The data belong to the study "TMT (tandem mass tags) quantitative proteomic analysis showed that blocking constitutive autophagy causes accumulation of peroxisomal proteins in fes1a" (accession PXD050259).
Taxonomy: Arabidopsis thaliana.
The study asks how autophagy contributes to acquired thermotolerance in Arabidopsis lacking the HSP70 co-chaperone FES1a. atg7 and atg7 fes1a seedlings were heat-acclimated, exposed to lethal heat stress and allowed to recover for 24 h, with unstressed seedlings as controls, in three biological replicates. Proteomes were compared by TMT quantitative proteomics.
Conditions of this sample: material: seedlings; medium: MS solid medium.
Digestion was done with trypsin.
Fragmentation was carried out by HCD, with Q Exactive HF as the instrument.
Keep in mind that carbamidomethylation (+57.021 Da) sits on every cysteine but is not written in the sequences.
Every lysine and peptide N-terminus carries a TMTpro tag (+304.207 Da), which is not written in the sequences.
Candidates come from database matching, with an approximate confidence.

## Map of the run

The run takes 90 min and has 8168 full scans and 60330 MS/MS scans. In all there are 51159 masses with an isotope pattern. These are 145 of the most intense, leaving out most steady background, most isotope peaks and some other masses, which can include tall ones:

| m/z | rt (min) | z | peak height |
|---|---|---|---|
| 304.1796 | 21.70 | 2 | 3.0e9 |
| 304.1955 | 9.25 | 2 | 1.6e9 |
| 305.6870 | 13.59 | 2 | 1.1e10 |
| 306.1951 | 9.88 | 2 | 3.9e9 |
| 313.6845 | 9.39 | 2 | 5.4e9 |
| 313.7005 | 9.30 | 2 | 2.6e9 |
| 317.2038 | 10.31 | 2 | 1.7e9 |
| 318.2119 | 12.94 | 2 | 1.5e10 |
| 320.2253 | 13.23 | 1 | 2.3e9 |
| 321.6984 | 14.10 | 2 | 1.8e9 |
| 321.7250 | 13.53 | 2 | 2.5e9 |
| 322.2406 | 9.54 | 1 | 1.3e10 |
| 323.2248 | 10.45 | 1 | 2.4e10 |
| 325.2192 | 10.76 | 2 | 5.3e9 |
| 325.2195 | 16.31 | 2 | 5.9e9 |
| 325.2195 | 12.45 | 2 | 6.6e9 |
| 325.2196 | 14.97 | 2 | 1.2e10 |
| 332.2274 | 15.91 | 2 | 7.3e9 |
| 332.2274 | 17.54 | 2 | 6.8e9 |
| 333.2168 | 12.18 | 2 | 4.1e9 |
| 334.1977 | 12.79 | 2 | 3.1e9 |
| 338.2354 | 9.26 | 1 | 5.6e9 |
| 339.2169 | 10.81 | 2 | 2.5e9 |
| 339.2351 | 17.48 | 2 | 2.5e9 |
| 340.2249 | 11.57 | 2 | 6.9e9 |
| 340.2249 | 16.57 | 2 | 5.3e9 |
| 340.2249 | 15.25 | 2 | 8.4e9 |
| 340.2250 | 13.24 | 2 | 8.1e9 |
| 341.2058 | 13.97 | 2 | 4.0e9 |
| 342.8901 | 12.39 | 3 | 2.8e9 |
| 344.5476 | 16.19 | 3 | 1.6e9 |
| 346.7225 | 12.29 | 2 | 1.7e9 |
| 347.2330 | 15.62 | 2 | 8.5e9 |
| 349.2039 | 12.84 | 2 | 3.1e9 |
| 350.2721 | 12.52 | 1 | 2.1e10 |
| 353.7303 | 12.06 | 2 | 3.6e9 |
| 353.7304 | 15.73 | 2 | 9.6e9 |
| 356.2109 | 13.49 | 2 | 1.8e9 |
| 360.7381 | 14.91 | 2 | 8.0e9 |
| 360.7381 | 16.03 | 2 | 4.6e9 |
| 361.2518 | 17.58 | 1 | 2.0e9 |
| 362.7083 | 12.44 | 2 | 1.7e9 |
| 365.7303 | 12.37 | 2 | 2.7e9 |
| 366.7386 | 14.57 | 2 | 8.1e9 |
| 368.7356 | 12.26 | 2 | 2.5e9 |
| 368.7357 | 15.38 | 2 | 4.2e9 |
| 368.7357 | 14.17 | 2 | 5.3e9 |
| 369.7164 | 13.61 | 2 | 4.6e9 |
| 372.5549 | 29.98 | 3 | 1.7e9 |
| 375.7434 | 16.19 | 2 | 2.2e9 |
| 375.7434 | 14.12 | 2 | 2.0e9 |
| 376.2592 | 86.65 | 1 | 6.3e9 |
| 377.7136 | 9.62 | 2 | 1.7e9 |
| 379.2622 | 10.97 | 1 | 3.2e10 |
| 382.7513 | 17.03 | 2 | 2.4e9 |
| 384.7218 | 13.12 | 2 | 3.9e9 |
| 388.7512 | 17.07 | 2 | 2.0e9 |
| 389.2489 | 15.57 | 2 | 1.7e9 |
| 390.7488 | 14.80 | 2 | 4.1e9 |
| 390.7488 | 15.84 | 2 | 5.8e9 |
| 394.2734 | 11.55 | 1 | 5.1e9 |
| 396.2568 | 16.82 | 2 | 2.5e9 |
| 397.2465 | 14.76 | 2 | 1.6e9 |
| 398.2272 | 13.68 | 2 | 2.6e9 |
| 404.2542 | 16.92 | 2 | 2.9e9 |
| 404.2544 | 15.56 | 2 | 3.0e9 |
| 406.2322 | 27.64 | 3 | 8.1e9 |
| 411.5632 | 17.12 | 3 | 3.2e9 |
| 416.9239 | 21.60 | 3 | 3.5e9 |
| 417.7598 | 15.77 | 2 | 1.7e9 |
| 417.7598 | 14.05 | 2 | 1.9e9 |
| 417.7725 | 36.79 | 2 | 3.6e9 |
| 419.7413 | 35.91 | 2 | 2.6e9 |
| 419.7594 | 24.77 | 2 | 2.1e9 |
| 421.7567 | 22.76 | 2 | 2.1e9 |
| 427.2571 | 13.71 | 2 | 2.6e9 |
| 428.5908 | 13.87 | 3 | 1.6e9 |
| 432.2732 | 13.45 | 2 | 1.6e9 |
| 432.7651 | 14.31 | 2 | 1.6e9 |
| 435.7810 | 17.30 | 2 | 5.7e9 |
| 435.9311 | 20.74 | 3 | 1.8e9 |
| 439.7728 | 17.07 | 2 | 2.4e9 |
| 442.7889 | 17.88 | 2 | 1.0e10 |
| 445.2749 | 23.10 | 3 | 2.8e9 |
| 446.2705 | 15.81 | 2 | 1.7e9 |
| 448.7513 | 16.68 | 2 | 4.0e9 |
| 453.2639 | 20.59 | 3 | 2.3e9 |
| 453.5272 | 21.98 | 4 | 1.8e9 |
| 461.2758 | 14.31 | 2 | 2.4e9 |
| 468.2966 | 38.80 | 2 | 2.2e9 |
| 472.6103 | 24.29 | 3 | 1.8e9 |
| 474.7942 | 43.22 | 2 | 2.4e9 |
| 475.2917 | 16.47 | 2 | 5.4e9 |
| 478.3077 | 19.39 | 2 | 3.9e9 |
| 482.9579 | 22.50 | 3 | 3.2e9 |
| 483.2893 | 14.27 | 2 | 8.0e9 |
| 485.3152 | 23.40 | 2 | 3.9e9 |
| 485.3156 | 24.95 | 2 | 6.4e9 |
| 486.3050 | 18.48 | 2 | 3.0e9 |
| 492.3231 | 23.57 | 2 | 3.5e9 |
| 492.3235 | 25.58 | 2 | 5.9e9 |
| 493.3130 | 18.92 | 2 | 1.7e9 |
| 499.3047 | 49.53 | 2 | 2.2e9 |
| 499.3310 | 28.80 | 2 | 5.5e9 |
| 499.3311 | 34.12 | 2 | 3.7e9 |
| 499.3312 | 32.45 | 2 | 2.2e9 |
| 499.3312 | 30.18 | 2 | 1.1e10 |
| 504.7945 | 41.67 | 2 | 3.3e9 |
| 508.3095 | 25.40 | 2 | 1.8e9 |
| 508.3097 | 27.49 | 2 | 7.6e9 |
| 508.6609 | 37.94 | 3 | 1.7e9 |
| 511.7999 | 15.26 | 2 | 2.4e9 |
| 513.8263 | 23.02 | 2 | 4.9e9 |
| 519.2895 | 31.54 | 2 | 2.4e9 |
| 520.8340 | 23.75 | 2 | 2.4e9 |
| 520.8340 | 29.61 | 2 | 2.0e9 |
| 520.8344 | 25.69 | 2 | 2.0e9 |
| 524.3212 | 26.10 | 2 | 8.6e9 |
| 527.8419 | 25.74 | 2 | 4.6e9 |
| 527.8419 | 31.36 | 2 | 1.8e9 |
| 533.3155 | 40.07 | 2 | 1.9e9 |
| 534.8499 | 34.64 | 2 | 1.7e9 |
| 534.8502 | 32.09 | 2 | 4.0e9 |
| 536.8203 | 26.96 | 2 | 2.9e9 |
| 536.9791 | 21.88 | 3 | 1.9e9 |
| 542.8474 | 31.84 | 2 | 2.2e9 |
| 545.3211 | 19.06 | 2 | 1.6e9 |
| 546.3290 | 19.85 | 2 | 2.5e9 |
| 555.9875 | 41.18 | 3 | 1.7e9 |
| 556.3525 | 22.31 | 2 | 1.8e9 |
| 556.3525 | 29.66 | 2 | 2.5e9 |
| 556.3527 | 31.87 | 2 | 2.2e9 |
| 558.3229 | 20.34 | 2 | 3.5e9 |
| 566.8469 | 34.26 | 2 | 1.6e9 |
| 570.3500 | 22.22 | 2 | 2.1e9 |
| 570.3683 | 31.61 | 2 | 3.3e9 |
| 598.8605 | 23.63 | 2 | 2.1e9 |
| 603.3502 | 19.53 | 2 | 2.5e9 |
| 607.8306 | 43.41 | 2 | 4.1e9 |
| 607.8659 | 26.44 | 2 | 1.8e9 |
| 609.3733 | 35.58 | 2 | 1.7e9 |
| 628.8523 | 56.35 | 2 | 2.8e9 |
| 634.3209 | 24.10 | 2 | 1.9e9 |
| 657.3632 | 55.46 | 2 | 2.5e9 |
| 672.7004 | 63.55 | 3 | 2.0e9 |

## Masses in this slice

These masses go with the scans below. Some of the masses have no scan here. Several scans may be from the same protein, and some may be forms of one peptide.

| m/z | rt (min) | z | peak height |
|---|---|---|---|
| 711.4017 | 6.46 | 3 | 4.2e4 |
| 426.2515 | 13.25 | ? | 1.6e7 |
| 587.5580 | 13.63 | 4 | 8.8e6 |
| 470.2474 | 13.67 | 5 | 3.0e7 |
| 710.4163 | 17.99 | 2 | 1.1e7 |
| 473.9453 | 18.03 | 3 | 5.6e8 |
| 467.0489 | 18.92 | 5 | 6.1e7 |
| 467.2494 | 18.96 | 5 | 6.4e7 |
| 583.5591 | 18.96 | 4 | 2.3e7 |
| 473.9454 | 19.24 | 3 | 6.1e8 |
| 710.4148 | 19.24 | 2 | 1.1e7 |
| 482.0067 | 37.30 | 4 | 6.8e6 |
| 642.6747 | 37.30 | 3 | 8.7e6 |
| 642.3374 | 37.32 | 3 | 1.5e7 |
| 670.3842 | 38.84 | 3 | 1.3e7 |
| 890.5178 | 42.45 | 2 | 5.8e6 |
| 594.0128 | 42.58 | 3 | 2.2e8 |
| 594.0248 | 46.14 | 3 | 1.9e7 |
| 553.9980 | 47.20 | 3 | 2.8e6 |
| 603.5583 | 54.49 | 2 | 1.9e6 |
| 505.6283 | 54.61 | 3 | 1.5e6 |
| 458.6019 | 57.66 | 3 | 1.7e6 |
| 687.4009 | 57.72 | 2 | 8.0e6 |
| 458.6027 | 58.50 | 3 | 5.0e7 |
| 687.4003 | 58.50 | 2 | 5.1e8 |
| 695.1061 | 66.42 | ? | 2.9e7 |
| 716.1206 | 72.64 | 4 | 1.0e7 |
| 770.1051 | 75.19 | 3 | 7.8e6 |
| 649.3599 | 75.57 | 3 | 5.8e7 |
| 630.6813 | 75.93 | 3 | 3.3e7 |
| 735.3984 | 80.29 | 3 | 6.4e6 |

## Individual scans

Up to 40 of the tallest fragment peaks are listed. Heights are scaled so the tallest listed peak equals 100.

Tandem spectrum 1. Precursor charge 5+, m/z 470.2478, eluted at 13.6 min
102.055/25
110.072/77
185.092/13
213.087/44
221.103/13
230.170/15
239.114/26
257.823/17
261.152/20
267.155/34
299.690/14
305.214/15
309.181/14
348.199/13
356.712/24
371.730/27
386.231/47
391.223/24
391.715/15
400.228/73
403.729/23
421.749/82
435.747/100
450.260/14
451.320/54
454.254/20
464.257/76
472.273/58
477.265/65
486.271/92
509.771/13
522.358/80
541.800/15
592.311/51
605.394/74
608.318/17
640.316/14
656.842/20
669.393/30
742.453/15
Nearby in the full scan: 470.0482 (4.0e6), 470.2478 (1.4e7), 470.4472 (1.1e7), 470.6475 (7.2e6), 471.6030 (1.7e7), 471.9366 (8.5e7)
Ions assigned:
* 451.320 = y1
* 522.358 = y2
* 669.393 = y3
* 403.729 = y4(2+)
* 454.254 = y5(2+)
* 640.316 = y8(2+)
* 299.690 = b2(2+)
* 356.712 = b3(2+)
* 400.228 = b4(2+)
* 267.155 = b4(3+)
* 435.747 = b5(2+)
* 486.271 = b6(2+)
* 592.311 = b8(2+)
* 605.394 = y3-64
* 742.453 = y4-64
* 371.730 = y4-64(2+)
* 509.771 = y6-17(2+)
* 608.318 = y8-64(2+)
* 348.199 = b3-17(2+)
* 391.223 = b4-18(2+)
* 391.715 = b4-17(2+)
* 477.265 = b6-18(2+)
* 185.092 = internal PD-28
* 213.087 = internal PD
* 221.103 = internal TH-18
* 239.114 = internal TH
* 102.055 = E immonium
* 110.072 = H immonium
* 305.214 = whole tag
Leading candidate: RHNSATPDEQTHM(+15.99)AK
Estimated probability: 99%

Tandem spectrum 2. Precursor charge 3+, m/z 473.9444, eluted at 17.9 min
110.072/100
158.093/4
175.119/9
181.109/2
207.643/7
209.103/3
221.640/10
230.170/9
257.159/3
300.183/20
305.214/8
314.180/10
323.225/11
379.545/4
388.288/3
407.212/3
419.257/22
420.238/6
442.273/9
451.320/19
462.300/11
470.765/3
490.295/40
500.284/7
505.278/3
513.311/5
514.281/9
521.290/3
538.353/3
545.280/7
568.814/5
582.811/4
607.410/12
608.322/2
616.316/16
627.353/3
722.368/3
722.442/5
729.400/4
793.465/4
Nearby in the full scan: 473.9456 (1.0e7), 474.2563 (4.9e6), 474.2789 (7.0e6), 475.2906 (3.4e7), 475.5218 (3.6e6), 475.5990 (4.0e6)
Ions assigned:
* 451.320 = y1
* 607.410 = y3
* 722.442 = y4
* 419.257 = b1
* 490.295 = b2
* 627.353 = b3
* 314.180 = b3(2+)
* 407.212 = b5(2+)
* 462.300 = a2
* 181.109 = internal AH-28
* 209.103 = internal AH
* 110.072 = H immonium
* 305.214 = whole tag
Leading candidate: NAHAN(+0.98)GVK
Estimated probability: 99%

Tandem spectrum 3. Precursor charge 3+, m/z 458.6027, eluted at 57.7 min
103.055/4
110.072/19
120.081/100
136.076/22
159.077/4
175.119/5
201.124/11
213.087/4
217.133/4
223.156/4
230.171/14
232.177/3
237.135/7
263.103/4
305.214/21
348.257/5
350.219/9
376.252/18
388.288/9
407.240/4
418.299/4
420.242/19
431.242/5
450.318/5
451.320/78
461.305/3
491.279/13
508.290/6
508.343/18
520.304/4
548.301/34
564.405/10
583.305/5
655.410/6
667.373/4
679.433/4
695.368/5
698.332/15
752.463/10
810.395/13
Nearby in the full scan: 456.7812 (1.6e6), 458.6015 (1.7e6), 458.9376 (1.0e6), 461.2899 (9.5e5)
Ions assigned:
* 451.320 = y1
* 564.405 = y2
* 679.433 = y3
* 376.252 = b1
* 491.279 = b2
* 548.301 = b3
* 695.368 = b4
* 810.395 = b5
* 348.257 = a1
* 520.304 = a3
* 667.373 = a4
* 263.103 = internal FD
* 120.081 = F immonium
* 305.214 = whole tag
Leading candidate: ADGFDLK
Estimated probability: 99%

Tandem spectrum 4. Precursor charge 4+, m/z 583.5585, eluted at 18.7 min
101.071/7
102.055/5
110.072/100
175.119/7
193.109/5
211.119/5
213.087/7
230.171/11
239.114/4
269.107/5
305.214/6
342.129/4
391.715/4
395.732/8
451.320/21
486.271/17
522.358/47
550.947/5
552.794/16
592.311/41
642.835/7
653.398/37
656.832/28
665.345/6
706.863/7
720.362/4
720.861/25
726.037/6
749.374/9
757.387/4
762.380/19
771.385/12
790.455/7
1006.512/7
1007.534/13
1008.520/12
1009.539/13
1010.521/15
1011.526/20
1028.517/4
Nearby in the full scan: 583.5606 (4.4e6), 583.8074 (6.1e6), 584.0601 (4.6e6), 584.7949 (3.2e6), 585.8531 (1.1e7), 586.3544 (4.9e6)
Against scan 1, the neutral mass is about 16.00 Da lighter. The peaks in common include that scan's b6(2+), b8(2+), y1 and y2. Shifted by that mass, divided by the ion's charge: that scan's y3 to 653.398, y4(2+) to 395.732.
Ions assigned:
* 451.320 = y1
* 522.358 = y2
* 653.398 = y3
* 790.455 = y4
* 395.732 = y4(2+)
* 486.271 = b6(2+)
* 592.311 = b8(2+)
* 656.832 = b9(2+)
* 720.861 = b10(2+)
* 771.385 = b11(2+)
* 391.715 = b4-17(2+)
* 762.380 = b11-18(2+)
* 211.119 = internal TH-28
* 213.087 = internal PD
* 239.114 = internal TH
* 269.107 = internal HM
* 342.129 = internal PDE
* 101.071 = Q immonium
* 102.055 = E immonium
* 110.072 = H immonium
* 305.214 = whole tag
Leading candidate: RHNSATPDEQTHMAK
Estimated probability: 99%

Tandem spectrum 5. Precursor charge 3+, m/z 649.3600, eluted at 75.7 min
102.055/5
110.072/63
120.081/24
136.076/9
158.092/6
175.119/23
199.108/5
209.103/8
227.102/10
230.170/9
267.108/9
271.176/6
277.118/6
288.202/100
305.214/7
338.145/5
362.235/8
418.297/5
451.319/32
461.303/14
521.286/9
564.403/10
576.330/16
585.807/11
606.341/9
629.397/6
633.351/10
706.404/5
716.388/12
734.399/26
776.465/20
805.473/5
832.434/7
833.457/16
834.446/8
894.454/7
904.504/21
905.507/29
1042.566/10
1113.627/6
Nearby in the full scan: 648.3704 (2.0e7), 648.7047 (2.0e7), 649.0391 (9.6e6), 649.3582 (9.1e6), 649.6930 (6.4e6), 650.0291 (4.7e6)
Ions assigned:
* 175.119 = y1
* 288.202 = y2
* 629.397 = y5
* 776.465 = y6
* 905.507 = y7
* 1042.566 = y8
* 362.235 = b1
* 461.303 = b2
* 576.330 = b3
* 633.351 = b4
* 734.399 = b5
* 904.504 = b7
* 521.286 = b8(2+)
* 585.807 = b9(2+)
* 158.092 = y1-17
* 271.176 = y2-17
* 716.388 = b5-18
* 706.404 = a5
* 209.103 = internal AH
* 267.108 = internal HE
* 277.118 = internal EF
* 338.145 = internal AHE
* 102.055 = E immonium
* 110.072 = H immonium
* 120.081 = F immonium
* 305.214 = whole tag
Leading candidate: GVN(+0.98)GTVAHEFIIDLR
Estimated probability: 99%

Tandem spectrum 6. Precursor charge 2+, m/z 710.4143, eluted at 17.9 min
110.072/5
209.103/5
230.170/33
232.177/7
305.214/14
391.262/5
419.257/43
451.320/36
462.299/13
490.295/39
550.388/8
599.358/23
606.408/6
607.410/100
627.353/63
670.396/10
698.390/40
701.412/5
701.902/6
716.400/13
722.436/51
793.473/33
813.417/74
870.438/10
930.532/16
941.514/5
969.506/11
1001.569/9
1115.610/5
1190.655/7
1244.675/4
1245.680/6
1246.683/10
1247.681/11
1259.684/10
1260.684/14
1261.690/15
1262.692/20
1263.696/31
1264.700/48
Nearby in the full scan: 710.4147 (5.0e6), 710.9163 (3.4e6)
Same neutral mass as scan 2, in a different charge state and at about the same time. The peaks in common include scan 2's b1, b2, b3, y1, y3 and y4.
Ions assigned:
* 451.320 = y1
* 550.388 = y2
* 607.410 = y3
* 722.436 = y4
* 793.473 = y5
* 930.532 = y6
* 1001.569 = y7
* 419.257 = b1
* 490.295 = b2
* 627.353 = b3
* 698.390 = b4
* 813.417 = b5
* 870.438 = b6
* 969.506 = b7
* 391.262 = a1
* 462.299 = a2
* 599.358 = a3
* 670.396 = a4
* 941.514 = a7
* 701.412 = p-18(2+)
* 701.902 = p-17(2+)
* 209.103 = internal AH
* 110.072 = H immonium
* 305.214 = whole tag
Leading candidate: NAHAN(+0.98)GVK
Estimated probability: 99%

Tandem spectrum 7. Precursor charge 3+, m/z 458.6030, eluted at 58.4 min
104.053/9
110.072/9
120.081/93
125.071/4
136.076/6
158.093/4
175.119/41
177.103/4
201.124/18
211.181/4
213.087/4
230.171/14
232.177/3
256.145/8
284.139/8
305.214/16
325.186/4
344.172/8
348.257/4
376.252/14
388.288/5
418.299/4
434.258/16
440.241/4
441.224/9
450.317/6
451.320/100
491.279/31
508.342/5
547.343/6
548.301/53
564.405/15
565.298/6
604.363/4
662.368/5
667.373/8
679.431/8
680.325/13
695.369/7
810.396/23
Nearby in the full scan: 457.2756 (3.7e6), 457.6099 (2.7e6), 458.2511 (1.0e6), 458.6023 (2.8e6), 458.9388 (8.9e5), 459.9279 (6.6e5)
Same precursor as scan 3. The peaks in common include that scan's b1, b2, b3, b4, b5, y1, y2 and y3.
Ions assigned:
* 451.320 = y1
* 564.405 = y2
* 679.431 = y3
* 376.252 = b1
* 491.279 = b2
* 548.301 = b3
* 695.369 = b4
* 810.396 = b5
* 348.257 = a1
* 667.373 = a4
* 120.081 = F immonium
* 305.214 = whole tag
Leading candidate: ADGFDLK
Estimated probability: 99%

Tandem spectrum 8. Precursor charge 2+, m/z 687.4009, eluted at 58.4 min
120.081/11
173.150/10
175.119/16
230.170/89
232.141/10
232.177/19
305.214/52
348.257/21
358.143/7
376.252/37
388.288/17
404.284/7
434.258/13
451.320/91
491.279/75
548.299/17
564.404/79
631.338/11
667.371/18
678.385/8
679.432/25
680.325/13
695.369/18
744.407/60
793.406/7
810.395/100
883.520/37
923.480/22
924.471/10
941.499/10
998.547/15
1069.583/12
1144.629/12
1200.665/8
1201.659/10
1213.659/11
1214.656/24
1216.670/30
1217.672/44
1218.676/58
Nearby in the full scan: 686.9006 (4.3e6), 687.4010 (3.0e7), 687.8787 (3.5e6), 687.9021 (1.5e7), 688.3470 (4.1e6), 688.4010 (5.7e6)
Same neutral mass as scan 7, in a different charge state and at about the same time. The peaks in common include scan 7's b1, b2, b3, b4, b5, y1, y2 and y3.
Ions assigned:
* 451.320 = y1
* 564.404 = y2
* 679.432 = y3
* 883.520 = y5
* 998.547 = y6
* 376.252 = b1
* 491.279 = b2
* 548.299 = b3
* 695.369 = b4
* 810.395 = b5
* 923.480 = b6
* 348.257 = a1
* 667.371 = a4
* 120.081 = F immonium
* 305.214 = whole tag
Leading candidate: ADGFDLK
Estimated probability: 99%

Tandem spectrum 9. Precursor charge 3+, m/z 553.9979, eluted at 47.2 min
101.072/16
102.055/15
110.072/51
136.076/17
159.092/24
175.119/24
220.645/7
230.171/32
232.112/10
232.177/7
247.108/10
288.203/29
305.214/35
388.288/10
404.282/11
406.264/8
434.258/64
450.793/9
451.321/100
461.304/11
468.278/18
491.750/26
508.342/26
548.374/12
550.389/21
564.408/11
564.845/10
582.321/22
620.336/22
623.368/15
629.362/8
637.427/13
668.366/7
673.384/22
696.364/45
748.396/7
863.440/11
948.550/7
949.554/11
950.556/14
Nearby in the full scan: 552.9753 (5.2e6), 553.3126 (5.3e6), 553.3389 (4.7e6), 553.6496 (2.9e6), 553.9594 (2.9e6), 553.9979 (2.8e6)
Ions assigned:
* 451.321 = y1
* 564.408 = y2
* 404.282 = b1
* 461.304 = b2
* 673.384 = b4
* 491.750 = b7(2+)
* 110.072 = H immonium
* 305.214 = whole tag
Leading candidate: VGPDHGDLLK via the M+1 peak
Estimated probability: 99%

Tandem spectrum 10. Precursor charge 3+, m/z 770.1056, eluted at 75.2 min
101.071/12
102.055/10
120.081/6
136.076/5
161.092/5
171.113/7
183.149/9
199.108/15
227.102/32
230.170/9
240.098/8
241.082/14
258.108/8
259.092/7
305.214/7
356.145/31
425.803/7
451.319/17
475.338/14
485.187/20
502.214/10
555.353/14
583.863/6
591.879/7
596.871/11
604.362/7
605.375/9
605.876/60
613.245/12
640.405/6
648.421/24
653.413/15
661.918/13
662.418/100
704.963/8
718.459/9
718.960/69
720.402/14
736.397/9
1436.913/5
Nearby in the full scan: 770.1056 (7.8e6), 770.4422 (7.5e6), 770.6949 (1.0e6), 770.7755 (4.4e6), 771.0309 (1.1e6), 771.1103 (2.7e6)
Ions assigned:
* 161.092 = y2
* 425.803 = b2(2+)
* 475.338 = b3(2+)
* 555.353 = b4(2+)
* 605.876 = b5(2+)
* 662.418 = b6(2+)
* 1436.913 = b7
* 718.960 = b7(2+)
* 596.871 = b5-18(2+)
* 653.413 = b6-18(2+)
* 171.113 = internal VA
* 199.108 = internal PE-28
* 227.102 = internal PE
* 240.098 = internal EQ-18
* 241.082 = internal EE-18
* 258.108 = internal EQ
* 259.092 = internal EE
* 356.145 = internal PEE
* 485.187 = internal PEEE
* 613.245 = internal PEEEQ
* 101.071 = Q immonium
* 102.055 = E immonium
* 305.214 = whole tag
Leading candidate: KLVCTLLPEEEQVAA
Estimated probability: 99%

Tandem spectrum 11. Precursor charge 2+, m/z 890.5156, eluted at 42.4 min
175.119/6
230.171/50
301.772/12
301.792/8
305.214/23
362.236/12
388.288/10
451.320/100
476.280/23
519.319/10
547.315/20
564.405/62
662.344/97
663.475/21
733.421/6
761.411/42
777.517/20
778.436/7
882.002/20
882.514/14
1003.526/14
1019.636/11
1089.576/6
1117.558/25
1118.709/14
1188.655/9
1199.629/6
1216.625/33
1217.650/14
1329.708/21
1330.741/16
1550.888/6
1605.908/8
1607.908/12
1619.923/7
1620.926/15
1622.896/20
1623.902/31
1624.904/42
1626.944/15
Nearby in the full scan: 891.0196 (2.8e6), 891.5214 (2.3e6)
Ions assigned:
* 451.320 = y1
* 564.405 = y2
* 663.475 = y3
* 777.517 = y4
* 362.236 = b1
* 476.280 = b2
* 547.315 = b3
* 662.344 = b4
* 761.411 = b5
* 1117.558 = b8
* 1216.625 = b9
* 1329.708 = b10
* 519.319 = a3
* 733.421 = a5
* 882.002 = p-17(2+)
* 305.214 = whole tag
Leading candidate: GNADVQNNVLK
Estimated probability: 99%

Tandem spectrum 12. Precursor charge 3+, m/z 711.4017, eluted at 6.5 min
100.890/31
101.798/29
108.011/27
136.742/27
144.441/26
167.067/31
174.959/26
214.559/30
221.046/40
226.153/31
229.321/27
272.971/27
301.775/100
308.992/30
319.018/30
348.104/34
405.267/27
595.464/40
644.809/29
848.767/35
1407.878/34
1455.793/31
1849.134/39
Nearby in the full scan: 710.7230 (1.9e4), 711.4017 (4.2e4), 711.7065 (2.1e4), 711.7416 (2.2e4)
Ions assigned: none
Leading candidate: not identified

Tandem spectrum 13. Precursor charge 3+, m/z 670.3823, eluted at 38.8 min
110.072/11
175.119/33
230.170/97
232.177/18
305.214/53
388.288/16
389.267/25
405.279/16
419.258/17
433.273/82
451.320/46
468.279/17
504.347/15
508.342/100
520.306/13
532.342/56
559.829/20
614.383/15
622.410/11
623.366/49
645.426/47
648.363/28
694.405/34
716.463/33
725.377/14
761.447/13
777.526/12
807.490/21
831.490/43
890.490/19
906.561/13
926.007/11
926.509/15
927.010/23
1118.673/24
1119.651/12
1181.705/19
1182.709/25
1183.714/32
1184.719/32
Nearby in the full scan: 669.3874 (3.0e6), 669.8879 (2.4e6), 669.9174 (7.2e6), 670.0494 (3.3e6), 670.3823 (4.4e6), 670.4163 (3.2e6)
Ions assigned:
* 175.119 = y1
* 777.526 = y4
* 389.267 = y4(2+)
* 559.829 = y7(2+)
* 419.258 = b1
* 520.306 = b2
* 648.363 = b4
* 761.447 = b5
* 890.490 = b6
* 305.214 = whole tag
Leading candidate: NTAGIEPEDVAKR via the M+1 peak
Estimated probability: 99%

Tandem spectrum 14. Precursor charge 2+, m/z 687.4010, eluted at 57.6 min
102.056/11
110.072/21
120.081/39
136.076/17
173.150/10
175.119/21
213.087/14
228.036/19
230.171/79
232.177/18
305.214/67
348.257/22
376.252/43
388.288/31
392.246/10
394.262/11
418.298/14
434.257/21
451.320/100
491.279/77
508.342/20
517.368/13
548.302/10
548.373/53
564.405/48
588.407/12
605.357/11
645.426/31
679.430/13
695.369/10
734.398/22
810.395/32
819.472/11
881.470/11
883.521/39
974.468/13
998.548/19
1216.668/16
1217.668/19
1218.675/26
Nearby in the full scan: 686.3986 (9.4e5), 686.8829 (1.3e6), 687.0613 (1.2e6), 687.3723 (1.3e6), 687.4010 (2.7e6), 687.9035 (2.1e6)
Same precursor as scan 8. Recurring here: that scan's b3, b4, b5, y1, y2, y3, y5 and y6.
Ions assigned:
* 451.320 = y1
* 564.405 = y2
* 679.430 = y3
* 883.521 = y5
* 998.548 = y6
* 376.252 = b1
* 491.279 = b2
* 548.302 = b3
* 695.369 = b4
* 810.395 = b5
* 348.257 = a1
* 120.081 = F immonium
* 305.214 = whole tag
Leading candidate: ADGFDLK
Estimated probability: 99%

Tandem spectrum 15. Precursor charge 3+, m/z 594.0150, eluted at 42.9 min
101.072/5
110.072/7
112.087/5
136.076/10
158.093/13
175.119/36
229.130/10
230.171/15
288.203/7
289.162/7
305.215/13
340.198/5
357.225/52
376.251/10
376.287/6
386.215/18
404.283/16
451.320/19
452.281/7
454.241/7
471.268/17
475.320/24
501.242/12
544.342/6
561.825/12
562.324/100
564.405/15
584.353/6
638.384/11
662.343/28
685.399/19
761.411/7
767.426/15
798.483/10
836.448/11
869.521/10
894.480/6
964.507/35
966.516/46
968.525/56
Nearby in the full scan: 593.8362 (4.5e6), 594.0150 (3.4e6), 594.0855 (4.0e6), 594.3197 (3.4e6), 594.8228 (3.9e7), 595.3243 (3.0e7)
Same neutral mass as scan 11, in a different charge state and at about the same time. Shared peaks include scan 11's b4, b5, y1 and y2.
Ions assigned:
* 451.320 = y1
* 564.405 = y2
* 662.343 = b4
* 761.411 = b5
* 101.072 = Q immonium
* 305.215 = whole tag
Leading candidate: GNADVQNNVLK
Estimated probability: 90%

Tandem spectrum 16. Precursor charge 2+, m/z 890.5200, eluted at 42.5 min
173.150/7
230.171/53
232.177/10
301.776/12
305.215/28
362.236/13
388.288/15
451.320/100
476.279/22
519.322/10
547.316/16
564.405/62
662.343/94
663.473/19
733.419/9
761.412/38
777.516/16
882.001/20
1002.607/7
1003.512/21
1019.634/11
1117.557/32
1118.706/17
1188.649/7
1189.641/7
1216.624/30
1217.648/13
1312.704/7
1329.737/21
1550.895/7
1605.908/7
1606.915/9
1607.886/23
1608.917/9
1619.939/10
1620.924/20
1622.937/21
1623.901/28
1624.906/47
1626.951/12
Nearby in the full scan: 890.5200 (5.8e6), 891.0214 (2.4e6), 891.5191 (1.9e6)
The same neutral mass as scan 15, at another charge and at about the same time. The peaks in common include scan 15's b4, b5, y1 and y2.
Ions assigned:
* 451.320 = y1
* 564.405 = y2
* 663.473 = y3
* 777.516 = y4
* 362.236 = b1
* 476.279 = b2
* 547.316 = b3
* 662.343 = b4
* 761.412 = b5
* 1003.512 = b7
* 1117.557 = b8
* 1216.624 = b9
* 519.322 = a3
* 733.419 = a5
* 882.001 = p-17(2+)
* 305.215 = whole tag
Leading candidate: GNADVQNNVLK
Estimated probability: 90%

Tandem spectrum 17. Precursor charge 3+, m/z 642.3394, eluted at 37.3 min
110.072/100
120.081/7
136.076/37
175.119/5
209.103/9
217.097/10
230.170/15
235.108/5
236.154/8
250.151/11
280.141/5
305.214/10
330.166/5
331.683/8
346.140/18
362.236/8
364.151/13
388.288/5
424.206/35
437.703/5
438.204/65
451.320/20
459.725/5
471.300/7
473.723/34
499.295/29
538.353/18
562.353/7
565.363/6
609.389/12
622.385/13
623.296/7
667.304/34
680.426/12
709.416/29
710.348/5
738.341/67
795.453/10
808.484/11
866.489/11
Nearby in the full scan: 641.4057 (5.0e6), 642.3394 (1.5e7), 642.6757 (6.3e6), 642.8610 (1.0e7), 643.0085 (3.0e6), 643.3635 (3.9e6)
Ions assigned:
* 451.320 = y1
* 538.353 = y2
* 609.389 = y3
* 680.426 = y4
* 795.453 = y5
* 866.489 = y6
* 667.304 = b3
* 738.341 = b4
* 438.204 = b5(2+)
* 473.723 = b6(2+)
* 623.296 = b9(2+)
* 710.348 = a4
* 209.103 = internal AH
* 280.141 = internal AHA
* 110.072 = H immonium
* 305.214 = whole tag
Leading candidate: CSDAHAIADAASK
Estimated probability: 99%

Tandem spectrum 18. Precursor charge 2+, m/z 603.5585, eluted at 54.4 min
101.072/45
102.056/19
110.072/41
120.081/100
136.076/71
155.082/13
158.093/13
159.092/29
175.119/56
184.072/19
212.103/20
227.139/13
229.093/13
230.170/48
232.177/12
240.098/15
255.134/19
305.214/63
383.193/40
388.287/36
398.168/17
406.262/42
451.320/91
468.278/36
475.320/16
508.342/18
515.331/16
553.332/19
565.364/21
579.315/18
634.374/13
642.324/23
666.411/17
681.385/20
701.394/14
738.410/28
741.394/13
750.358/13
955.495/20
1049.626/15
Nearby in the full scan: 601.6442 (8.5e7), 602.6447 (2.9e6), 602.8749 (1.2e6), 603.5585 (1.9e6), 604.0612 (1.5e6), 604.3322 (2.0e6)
Ions assigned: none
Leading candidate: unidentified

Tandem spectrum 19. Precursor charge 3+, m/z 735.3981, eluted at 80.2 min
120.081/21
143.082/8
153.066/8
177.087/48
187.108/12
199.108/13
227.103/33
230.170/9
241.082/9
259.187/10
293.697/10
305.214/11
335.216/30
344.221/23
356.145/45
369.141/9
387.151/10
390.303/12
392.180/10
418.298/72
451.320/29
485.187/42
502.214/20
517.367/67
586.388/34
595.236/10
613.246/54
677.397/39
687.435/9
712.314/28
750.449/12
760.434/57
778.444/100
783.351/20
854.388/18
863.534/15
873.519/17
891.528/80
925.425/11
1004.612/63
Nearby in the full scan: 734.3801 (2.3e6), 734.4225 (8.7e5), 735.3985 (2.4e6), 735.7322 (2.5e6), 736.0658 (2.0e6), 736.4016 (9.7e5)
Ions assigned:
* 177.087 = y2
* 418.298 = b1
* 517.367 = b2
* 677.397 = b3
* 778.444 = b4
* 891.528 = b5
* 1004.612 = b6
* 760.434 = b4-18
* 873.519 = b5-18
* 390.303 = a1
* 750.449 = a4
* 863.534 = a5
* 143.082 = internal AA
* 187.108 = internal VS
* 199.108 = internal PE-28
* 227.103 = internal PE
* 356.145 = internal PEE
* 369.141 = internal EEQ-18
* 387.151 = internal EEQ
* 485.187 = internal PEEE
* 613.246 = internal PEEEQ
* 712.314 = internal PEEEQV
* 305.214 = whole tag
Leading candidate: LVCTLLPEEEQVAAAVSA
Estimated probability: 90%

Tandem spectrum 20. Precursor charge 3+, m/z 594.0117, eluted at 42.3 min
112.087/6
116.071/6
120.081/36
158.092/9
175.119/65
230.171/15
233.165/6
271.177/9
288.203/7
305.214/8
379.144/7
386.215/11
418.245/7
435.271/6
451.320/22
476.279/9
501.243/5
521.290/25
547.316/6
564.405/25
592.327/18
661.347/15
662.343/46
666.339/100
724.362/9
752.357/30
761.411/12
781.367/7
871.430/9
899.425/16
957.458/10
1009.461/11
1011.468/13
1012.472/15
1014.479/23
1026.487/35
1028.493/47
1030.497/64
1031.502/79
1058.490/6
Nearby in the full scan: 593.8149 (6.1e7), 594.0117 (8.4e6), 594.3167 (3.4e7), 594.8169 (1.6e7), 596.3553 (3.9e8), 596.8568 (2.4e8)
Same neutral mass as scan 11, in a different charge state and at about the same time. Recurring here: scan 11's b2, b3, b4, b5, y1 and y2.
Ions assigned:
* 451.320 = y1
* 564.405 = y2
* 476.279 = b2
* 547.316 = b3
* 662.343 = b4
* 761.411 = b5
* 305.214 = whole tag
Leading candidate: GNADVQNNVLK
Estimated probability: 90%

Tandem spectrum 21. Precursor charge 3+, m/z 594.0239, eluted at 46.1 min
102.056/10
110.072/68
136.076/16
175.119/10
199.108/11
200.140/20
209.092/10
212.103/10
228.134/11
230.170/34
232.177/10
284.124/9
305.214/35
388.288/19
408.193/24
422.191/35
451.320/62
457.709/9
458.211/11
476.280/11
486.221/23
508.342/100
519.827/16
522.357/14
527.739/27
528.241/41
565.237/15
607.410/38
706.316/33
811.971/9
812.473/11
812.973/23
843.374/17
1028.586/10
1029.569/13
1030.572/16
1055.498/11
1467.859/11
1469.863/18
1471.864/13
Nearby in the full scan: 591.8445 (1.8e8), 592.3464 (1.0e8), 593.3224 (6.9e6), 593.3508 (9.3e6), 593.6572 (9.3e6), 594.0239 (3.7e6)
Ions assigned:
* 451.320 = y1
* 607.410 = y2
* 476.280 = b2
* 102.056 = E immonium
* 305.214 = whole tag
Leading candidate: GNINIEEVRK
Estimated probability: 30%

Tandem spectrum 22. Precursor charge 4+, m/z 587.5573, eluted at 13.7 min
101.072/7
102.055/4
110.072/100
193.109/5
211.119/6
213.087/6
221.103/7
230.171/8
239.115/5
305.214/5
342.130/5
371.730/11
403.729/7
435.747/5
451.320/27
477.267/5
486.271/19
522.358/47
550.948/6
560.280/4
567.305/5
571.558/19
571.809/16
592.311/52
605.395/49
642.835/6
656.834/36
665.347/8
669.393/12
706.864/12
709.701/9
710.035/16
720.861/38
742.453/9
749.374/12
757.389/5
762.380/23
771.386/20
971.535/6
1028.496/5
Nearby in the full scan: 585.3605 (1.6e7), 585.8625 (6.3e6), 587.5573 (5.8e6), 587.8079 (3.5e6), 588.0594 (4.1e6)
The same neutral mass as scan 1, at another charge and at about the same time. Recurring here: scan 1's b5(2+), b6(2+), b8(2+), y1, y2, y3 and y4(2+).
Ions assigned:
* 451.320 = y1
* 522.358 = y2
* 669.393 = y3
* 403.729 = y4(2+)
* 435.747 = b5(2+)
* 971.535 = b6
* 486.271 = b6(2+)
* 592.311 = b8(2+)
* 656.834 = b9(2+)
* 720.861 = b10(2+)
* 771.386 = b11(2+)
* 560.280 = b12(3+)
* 605.395 = y3-64
* 742.453 = y4-64
* 371.730 = y4-64(2+)
* 477.267 = b6-18(2+)
* 762.380 = b11-18(2+)
* 571.558 = p-64(4+)
* 211.119 = internal TH-28
* 213.087 = internal PD
* 221.103 = internal TH-18
* 239.115 = internal TH
* 342.130 = internal PDE
* 101.072 = Q immonium
* 102.055 = E immonium
* 110.072 = H immonium
* 305.214 = whole tag
* 571.809 = p-64(4+) 13C
Leading candidate: RHNSATPDEQTHM(+15.99)AK
Estimated probability: 99%

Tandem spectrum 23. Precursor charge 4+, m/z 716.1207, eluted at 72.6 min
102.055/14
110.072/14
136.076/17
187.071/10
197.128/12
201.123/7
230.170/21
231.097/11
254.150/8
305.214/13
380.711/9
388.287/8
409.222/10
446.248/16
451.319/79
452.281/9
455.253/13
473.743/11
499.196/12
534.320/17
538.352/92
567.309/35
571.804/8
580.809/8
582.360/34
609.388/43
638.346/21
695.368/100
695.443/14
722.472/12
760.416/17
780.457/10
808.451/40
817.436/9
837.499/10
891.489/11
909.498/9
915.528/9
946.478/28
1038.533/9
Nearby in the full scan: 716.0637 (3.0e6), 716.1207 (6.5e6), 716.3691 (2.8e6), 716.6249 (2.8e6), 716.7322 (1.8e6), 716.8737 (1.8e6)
Ions assigned:
* 451.319 = y1
* 538.352 = y2
* 609.388 = y3
* 722.472 = y4
* 837.499 = y5
* 452.281 = b1
* 567.309 = b2
* 638.346 = b3
* 695.368 = b4
* 808.451 = b5
* 909.498 = b6
* 1038.533 = b7
* 891.489 = b6-18
* 780.457 = a5
* 187.071 = internal DA
* 231.097 = internal TE
* 499.196 = internal HM(+15.99)VD
* 102.055 = E immonium
* 110.072 = H immonium
* 305.214 = whole tag
Leading candidate: FDAGLTESQM(+15.99)IQHM(+15.99)VDLASK
Estimated probability: 99%

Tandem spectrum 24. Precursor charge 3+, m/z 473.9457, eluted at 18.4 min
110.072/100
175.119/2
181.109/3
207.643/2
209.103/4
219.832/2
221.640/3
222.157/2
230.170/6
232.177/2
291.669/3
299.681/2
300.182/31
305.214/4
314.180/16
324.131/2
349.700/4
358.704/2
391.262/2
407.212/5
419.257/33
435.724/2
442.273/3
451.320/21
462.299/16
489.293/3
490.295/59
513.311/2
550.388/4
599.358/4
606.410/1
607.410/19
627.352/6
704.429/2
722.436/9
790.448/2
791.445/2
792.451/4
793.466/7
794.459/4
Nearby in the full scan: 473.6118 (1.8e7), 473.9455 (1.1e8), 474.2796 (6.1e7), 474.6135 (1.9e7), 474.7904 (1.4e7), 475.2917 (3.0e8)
Same neutral mass as scan 6, in a different charge state and at about the same time. Recurring here: that scan's b1, b2, b3, y1, y2, y3, y4 and y5.
Ions assigned:
* 451.320 = y1
* 550.388 = y2
* 607.410 = y3
* 722.436 = y4
* 793.466 = y5
* 419.257 = b1
* 490.295 = b2
* 627.352 = b3
* 314.180 = b3(2+)
* 349.700 = b4(2+)
* 407.212 = b5(2+)
* 435.724 = b6(2+)
* 704.429 = y4-18
* 391.262 = a1
* 462.299 = a2
* 599.358 = a3
* 181.109 = internal AH-28
* 209.103 = internal AH
* 324.131 = internal HAN(+0.98)
* 110.072 = H immonium
* 305.214 = whole tag
Leading candidate: NAHAN(+0.98)GVK
Estimated probability: 99%

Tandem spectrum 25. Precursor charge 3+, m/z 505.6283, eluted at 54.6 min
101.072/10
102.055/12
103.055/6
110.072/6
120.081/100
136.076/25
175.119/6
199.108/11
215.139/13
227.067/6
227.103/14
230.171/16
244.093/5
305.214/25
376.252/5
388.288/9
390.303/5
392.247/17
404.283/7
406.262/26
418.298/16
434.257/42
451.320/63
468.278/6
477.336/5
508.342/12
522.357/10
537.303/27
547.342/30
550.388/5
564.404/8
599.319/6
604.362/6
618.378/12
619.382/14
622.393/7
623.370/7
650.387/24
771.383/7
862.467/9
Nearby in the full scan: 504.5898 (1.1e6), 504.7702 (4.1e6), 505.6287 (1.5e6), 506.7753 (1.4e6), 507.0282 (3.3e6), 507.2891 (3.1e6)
Ions assigned:
* 451.320 = y1
* 508.342 = y2
* 623.370 = y3
* 406.262 = b1
* 537.303 = b2
* 650.387 = b3
* 622.393 = a3
* 102.055 = E immonium
* 305.214 = whole tag
Leading candidate: TMLIEDGK
Estimated probability: 90%

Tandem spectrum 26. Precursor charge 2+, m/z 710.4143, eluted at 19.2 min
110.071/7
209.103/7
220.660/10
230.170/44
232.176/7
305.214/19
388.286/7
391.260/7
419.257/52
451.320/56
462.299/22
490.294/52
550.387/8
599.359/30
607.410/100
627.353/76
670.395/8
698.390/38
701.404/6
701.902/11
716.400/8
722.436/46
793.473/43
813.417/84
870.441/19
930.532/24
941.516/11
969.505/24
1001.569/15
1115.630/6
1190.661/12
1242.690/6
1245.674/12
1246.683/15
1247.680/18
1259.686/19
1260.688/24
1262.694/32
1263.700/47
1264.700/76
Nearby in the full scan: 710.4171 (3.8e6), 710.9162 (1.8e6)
The same precursor as scan 6. Shared peaks include that scan's b7, y1, y2, y3, y4, y5, y6 and y7.
Ions assigned:
* 451.320 = y1
* 550.387 = y2
* 607.410 = y3
* 722.436 = y4
* 793.473 = y5
* 930.532 = y6
* 1001.569 = y7
* 419.257 = b1
* 490.294 = b2
* 627.353 = b3
* 698.390 = b4
* 813.417 = b5
* 870.441 = b6
* 969.505 = b7
* 391.260 = a1
* 462.299 = a2
* 599.359 = a3
* 670.395 = a4
* 941.516 = a7
* 701.404 = p-18(2+)
* 701.902 = p-17(2+)
* 209.103 = internal AH
* 110.071 = H immonium
* 305.214 = whole tag
Leading candidate: NAHAN(+0.98)GVK
Estimated probability: 99%

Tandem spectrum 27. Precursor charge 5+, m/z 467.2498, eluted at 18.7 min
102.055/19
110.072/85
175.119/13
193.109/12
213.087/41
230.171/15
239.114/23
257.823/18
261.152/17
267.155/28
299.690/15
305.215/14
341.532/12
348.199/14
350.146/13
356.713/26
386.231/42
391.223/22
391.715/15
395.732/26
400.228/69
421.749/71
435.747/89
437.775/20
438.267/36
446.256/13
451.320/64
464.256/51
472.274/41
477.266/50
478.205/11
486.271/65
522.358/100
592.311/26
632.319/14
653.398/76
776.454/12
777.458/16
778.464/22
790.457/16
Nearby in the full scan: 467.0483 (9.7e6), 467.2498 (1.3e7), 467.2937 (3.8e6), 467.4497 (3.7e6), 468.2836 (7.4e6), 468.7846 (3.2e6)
Ions assigned:
* 451.320 = y1
* 522.358 = y2
* 653.398 = y3
* 790.457 = y4
* 395.732 = y4(2+)
* 446.256 = y5(2+)
* 632.319 = y8(2+)
* 299.690 = b2(2+)
* 356.713 = b3(2+)
* 400.228 = b4(2+)
* 267.155 = b4(3+)
* 435.747 = b5(2+)
* 486.271 = b6(2+)
* 592.311 = b8(2+)
* 348.199 = b3-17(2+)
* 391.223 = b4-18(2+)
* 391.715 = b4-17(2+)
* 477.266 = b6-18(2+)
* 213.087 = internal PD
* 239.114 = internal TH
* 102.055 = E immonium
* 110.072 = H immonium
* 305.215 = whole tag
Leading candidate: RHNSATPDEQTHMAK via the M+1 peak
Estimated probability: 99%

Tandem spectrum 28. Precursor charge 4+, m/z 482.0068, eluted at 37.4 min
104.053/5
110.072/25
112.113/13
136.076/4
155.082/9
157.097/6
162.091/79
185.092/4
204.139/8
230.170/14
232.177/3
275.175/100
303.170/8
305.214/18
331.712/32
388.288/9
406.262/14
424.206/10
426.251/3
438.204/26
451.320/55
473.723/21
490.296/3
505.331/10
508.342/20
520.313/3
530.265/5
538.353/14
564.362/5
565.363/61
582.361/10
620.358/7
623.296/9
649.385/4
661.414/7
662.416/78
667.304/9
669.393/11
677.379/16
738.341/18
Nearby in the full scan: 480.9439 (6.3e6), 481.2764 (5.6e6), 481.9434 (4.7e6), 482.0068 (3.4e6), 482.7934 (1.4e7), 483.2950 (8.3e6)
The same neutral mass as scan 17, at another charge and at about the same time. Shared peaks include that scan's b3, b4, b5(2+), b6(2+), b9(2+), y1 and y2.
Ions assigned:
* 451.320 = y1
* 538.353 = y2
* 490.296 = y7(2+)
* 667.304 = b3
* 738.341 = b4
* 438.204 = b5(2+)
* 473.723 = b6(2+)
* 530.265 = b7(2+)
* 623.296 = b9(2+)
* 662.416 = y4-18
* 331.712 = y4-18(2+)
* 110.072 = H immonium
* 305.214 = whole tag
Leading candidate: CSDAHAIADAASK
Estimated probability: 99%

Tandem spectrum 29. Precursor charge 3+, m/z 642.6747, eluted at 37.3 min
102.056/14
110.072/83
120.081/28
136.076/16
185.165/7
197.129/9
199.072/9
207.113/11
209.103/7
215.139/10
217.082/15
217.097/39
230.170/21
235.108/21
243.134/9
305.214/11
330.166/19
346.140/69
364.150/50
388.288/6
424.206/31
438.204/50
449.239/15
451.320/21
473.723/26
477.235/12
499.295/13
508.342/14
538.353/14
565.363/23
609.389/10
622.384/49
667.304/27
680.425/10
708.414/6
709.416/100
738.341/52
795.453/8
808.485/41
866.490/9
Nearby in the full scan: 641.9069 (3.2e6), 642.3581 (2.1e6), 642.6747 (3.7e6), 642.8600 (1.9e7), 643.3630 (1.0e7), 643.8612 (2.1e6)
Ions assigned:
* 451.320 = y1
* 538.353 = y2
* 609.389 = y3
* 680.425 = y4
* 795.453 = y5
* 866.490 = y6
* 667.304 = b3
* 738.341 = b4
* 438.204 = b5(2+)
* 473.723 = b6(2+)
* 110.072 = H immonium
* 305.214 = whole tag
Leading candidate: CSDAHAIADAASK via the M+1 peak
Estimated probability: 99%

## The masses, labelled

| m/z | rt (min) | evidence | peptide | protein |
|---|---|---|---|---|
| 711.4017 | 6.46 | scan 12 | unassigned | - |
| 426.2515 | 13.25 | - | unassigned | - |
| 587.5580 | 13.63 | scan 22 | RHNSATPDEQTHM(+15.99)AK | GLDP1 |
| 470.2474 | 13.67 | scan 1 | RHNSATPDEQTHM(+15.99)AK | GLDP1 |
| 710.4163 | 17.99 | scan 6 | NAHAN(+0.98)GVK | GLDP1 (or a close relative) |
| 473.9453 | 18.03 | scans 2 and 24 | NAHAN(+0.98)GVK | GLDP1 (or a close relative) |
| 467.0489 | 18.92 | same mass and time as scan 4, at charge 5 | RHNSATPDEQTHMAK | GLDP1 |
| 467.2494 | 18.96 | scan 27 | RHNSATPDEQTHMAK via the M+1 peak | GLDP1 |
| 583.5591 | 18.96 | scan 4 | RHNSATPDEQTHMAK | GLDP1 |
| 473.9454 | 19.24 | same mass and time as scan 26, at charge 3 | NAHAN(+0.98)GVK | GLDP1 (or a close relative) |
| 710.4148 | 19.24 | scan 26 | NAHAN(+0.98)GVK | GLDP1 (or a close relative) |
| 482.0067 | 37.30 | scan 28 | CSDAHAIADAASK | GLDP1 |
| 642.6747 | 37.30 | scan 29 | CSDAHAIADAASK via the M+1 peak | GLDP1 |
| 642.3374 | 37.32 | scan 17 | CSDAHAIADAASK | GLDP1 |
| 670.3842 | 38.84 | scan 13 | NTAGIEPEDVAKR via the M+1 peak | GLDP1 (or a close relative) |
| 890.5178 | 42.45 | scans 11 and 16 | GNADVQNNVLK | GLDP1 |
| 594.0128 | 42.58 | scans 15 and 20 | GNADVQNNVLK | GLDP1 |
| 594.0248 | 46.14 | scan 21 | GNINIEEVRK (only a guess) | GLDP1, if the peptide is right |
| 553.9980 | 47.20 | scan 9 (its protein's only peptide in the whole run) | VGPDHGDLLK via the M+1 peak | FAD-binding domain-containing protein (A0A5S9XUR2) (rests on one peptide) |
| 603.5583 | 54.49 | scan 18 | unassigned | - |
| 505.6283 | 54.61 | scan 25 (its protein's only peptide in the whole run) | TMLIEDGK | FAD-binding domain-containing protein (A0A5S9XUR2) (rests on one peptide) |
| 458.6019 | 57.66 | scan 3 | ADGFDLK | GLDP1 (or a close relative) |
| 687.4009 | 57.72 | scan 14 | ADGFDLK | GLDP1 (or a close relative) |
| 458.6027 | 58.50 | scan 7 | ADGFDLK | GLDP1 (or a close relative) |
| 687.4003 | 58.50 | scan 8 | ADGFDLK | GLDP1 (or a close relative) |
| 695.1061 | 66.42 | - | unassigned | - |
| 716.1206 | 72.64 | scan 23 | FDAGLTESQM(+15.99)IQHM(+15.99)VDLASK | GLDP1 |
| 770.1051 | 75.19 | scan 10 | KLVCTLLPEEEQVAA | GLDP1 |
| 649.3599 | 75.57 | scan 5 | GVN(+0.98)GTVAHEFIIDLR | GLDP1 (or a close relative) |
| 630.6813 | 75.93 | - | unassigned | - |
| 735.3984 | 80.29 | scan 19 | LVCTLLPEEEQVAAAVSA | GLDP1 |

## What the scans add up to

- Scans 1, 2, 3, 4, 5, 6, 7, 8, 10, 11, 13, 14, 15, 16, 17, 19, 20, 22, 23, 24, 26, 27, 28 and 29: 10 peptides of Glycine dehydrogenase (decarboxylating) 1, mitochondrial (GLDP1, Q94B78). These scans cover residues 82-96, 125-144, 257-263, 302-309, 463-475, 877-891, 895-907, 959-969 and 1019-1037 of its 1037 residues. 4 of the peptides could also come from a close relative. Scan 21 may belong here too.
- Scans 9 and 25: 2 peptides of FAD-binding domain-containing protein (C24_LOCUS18135, A0A5S9XUR2). These scans cover residues 76-83 and 318-327 of its 397 residues.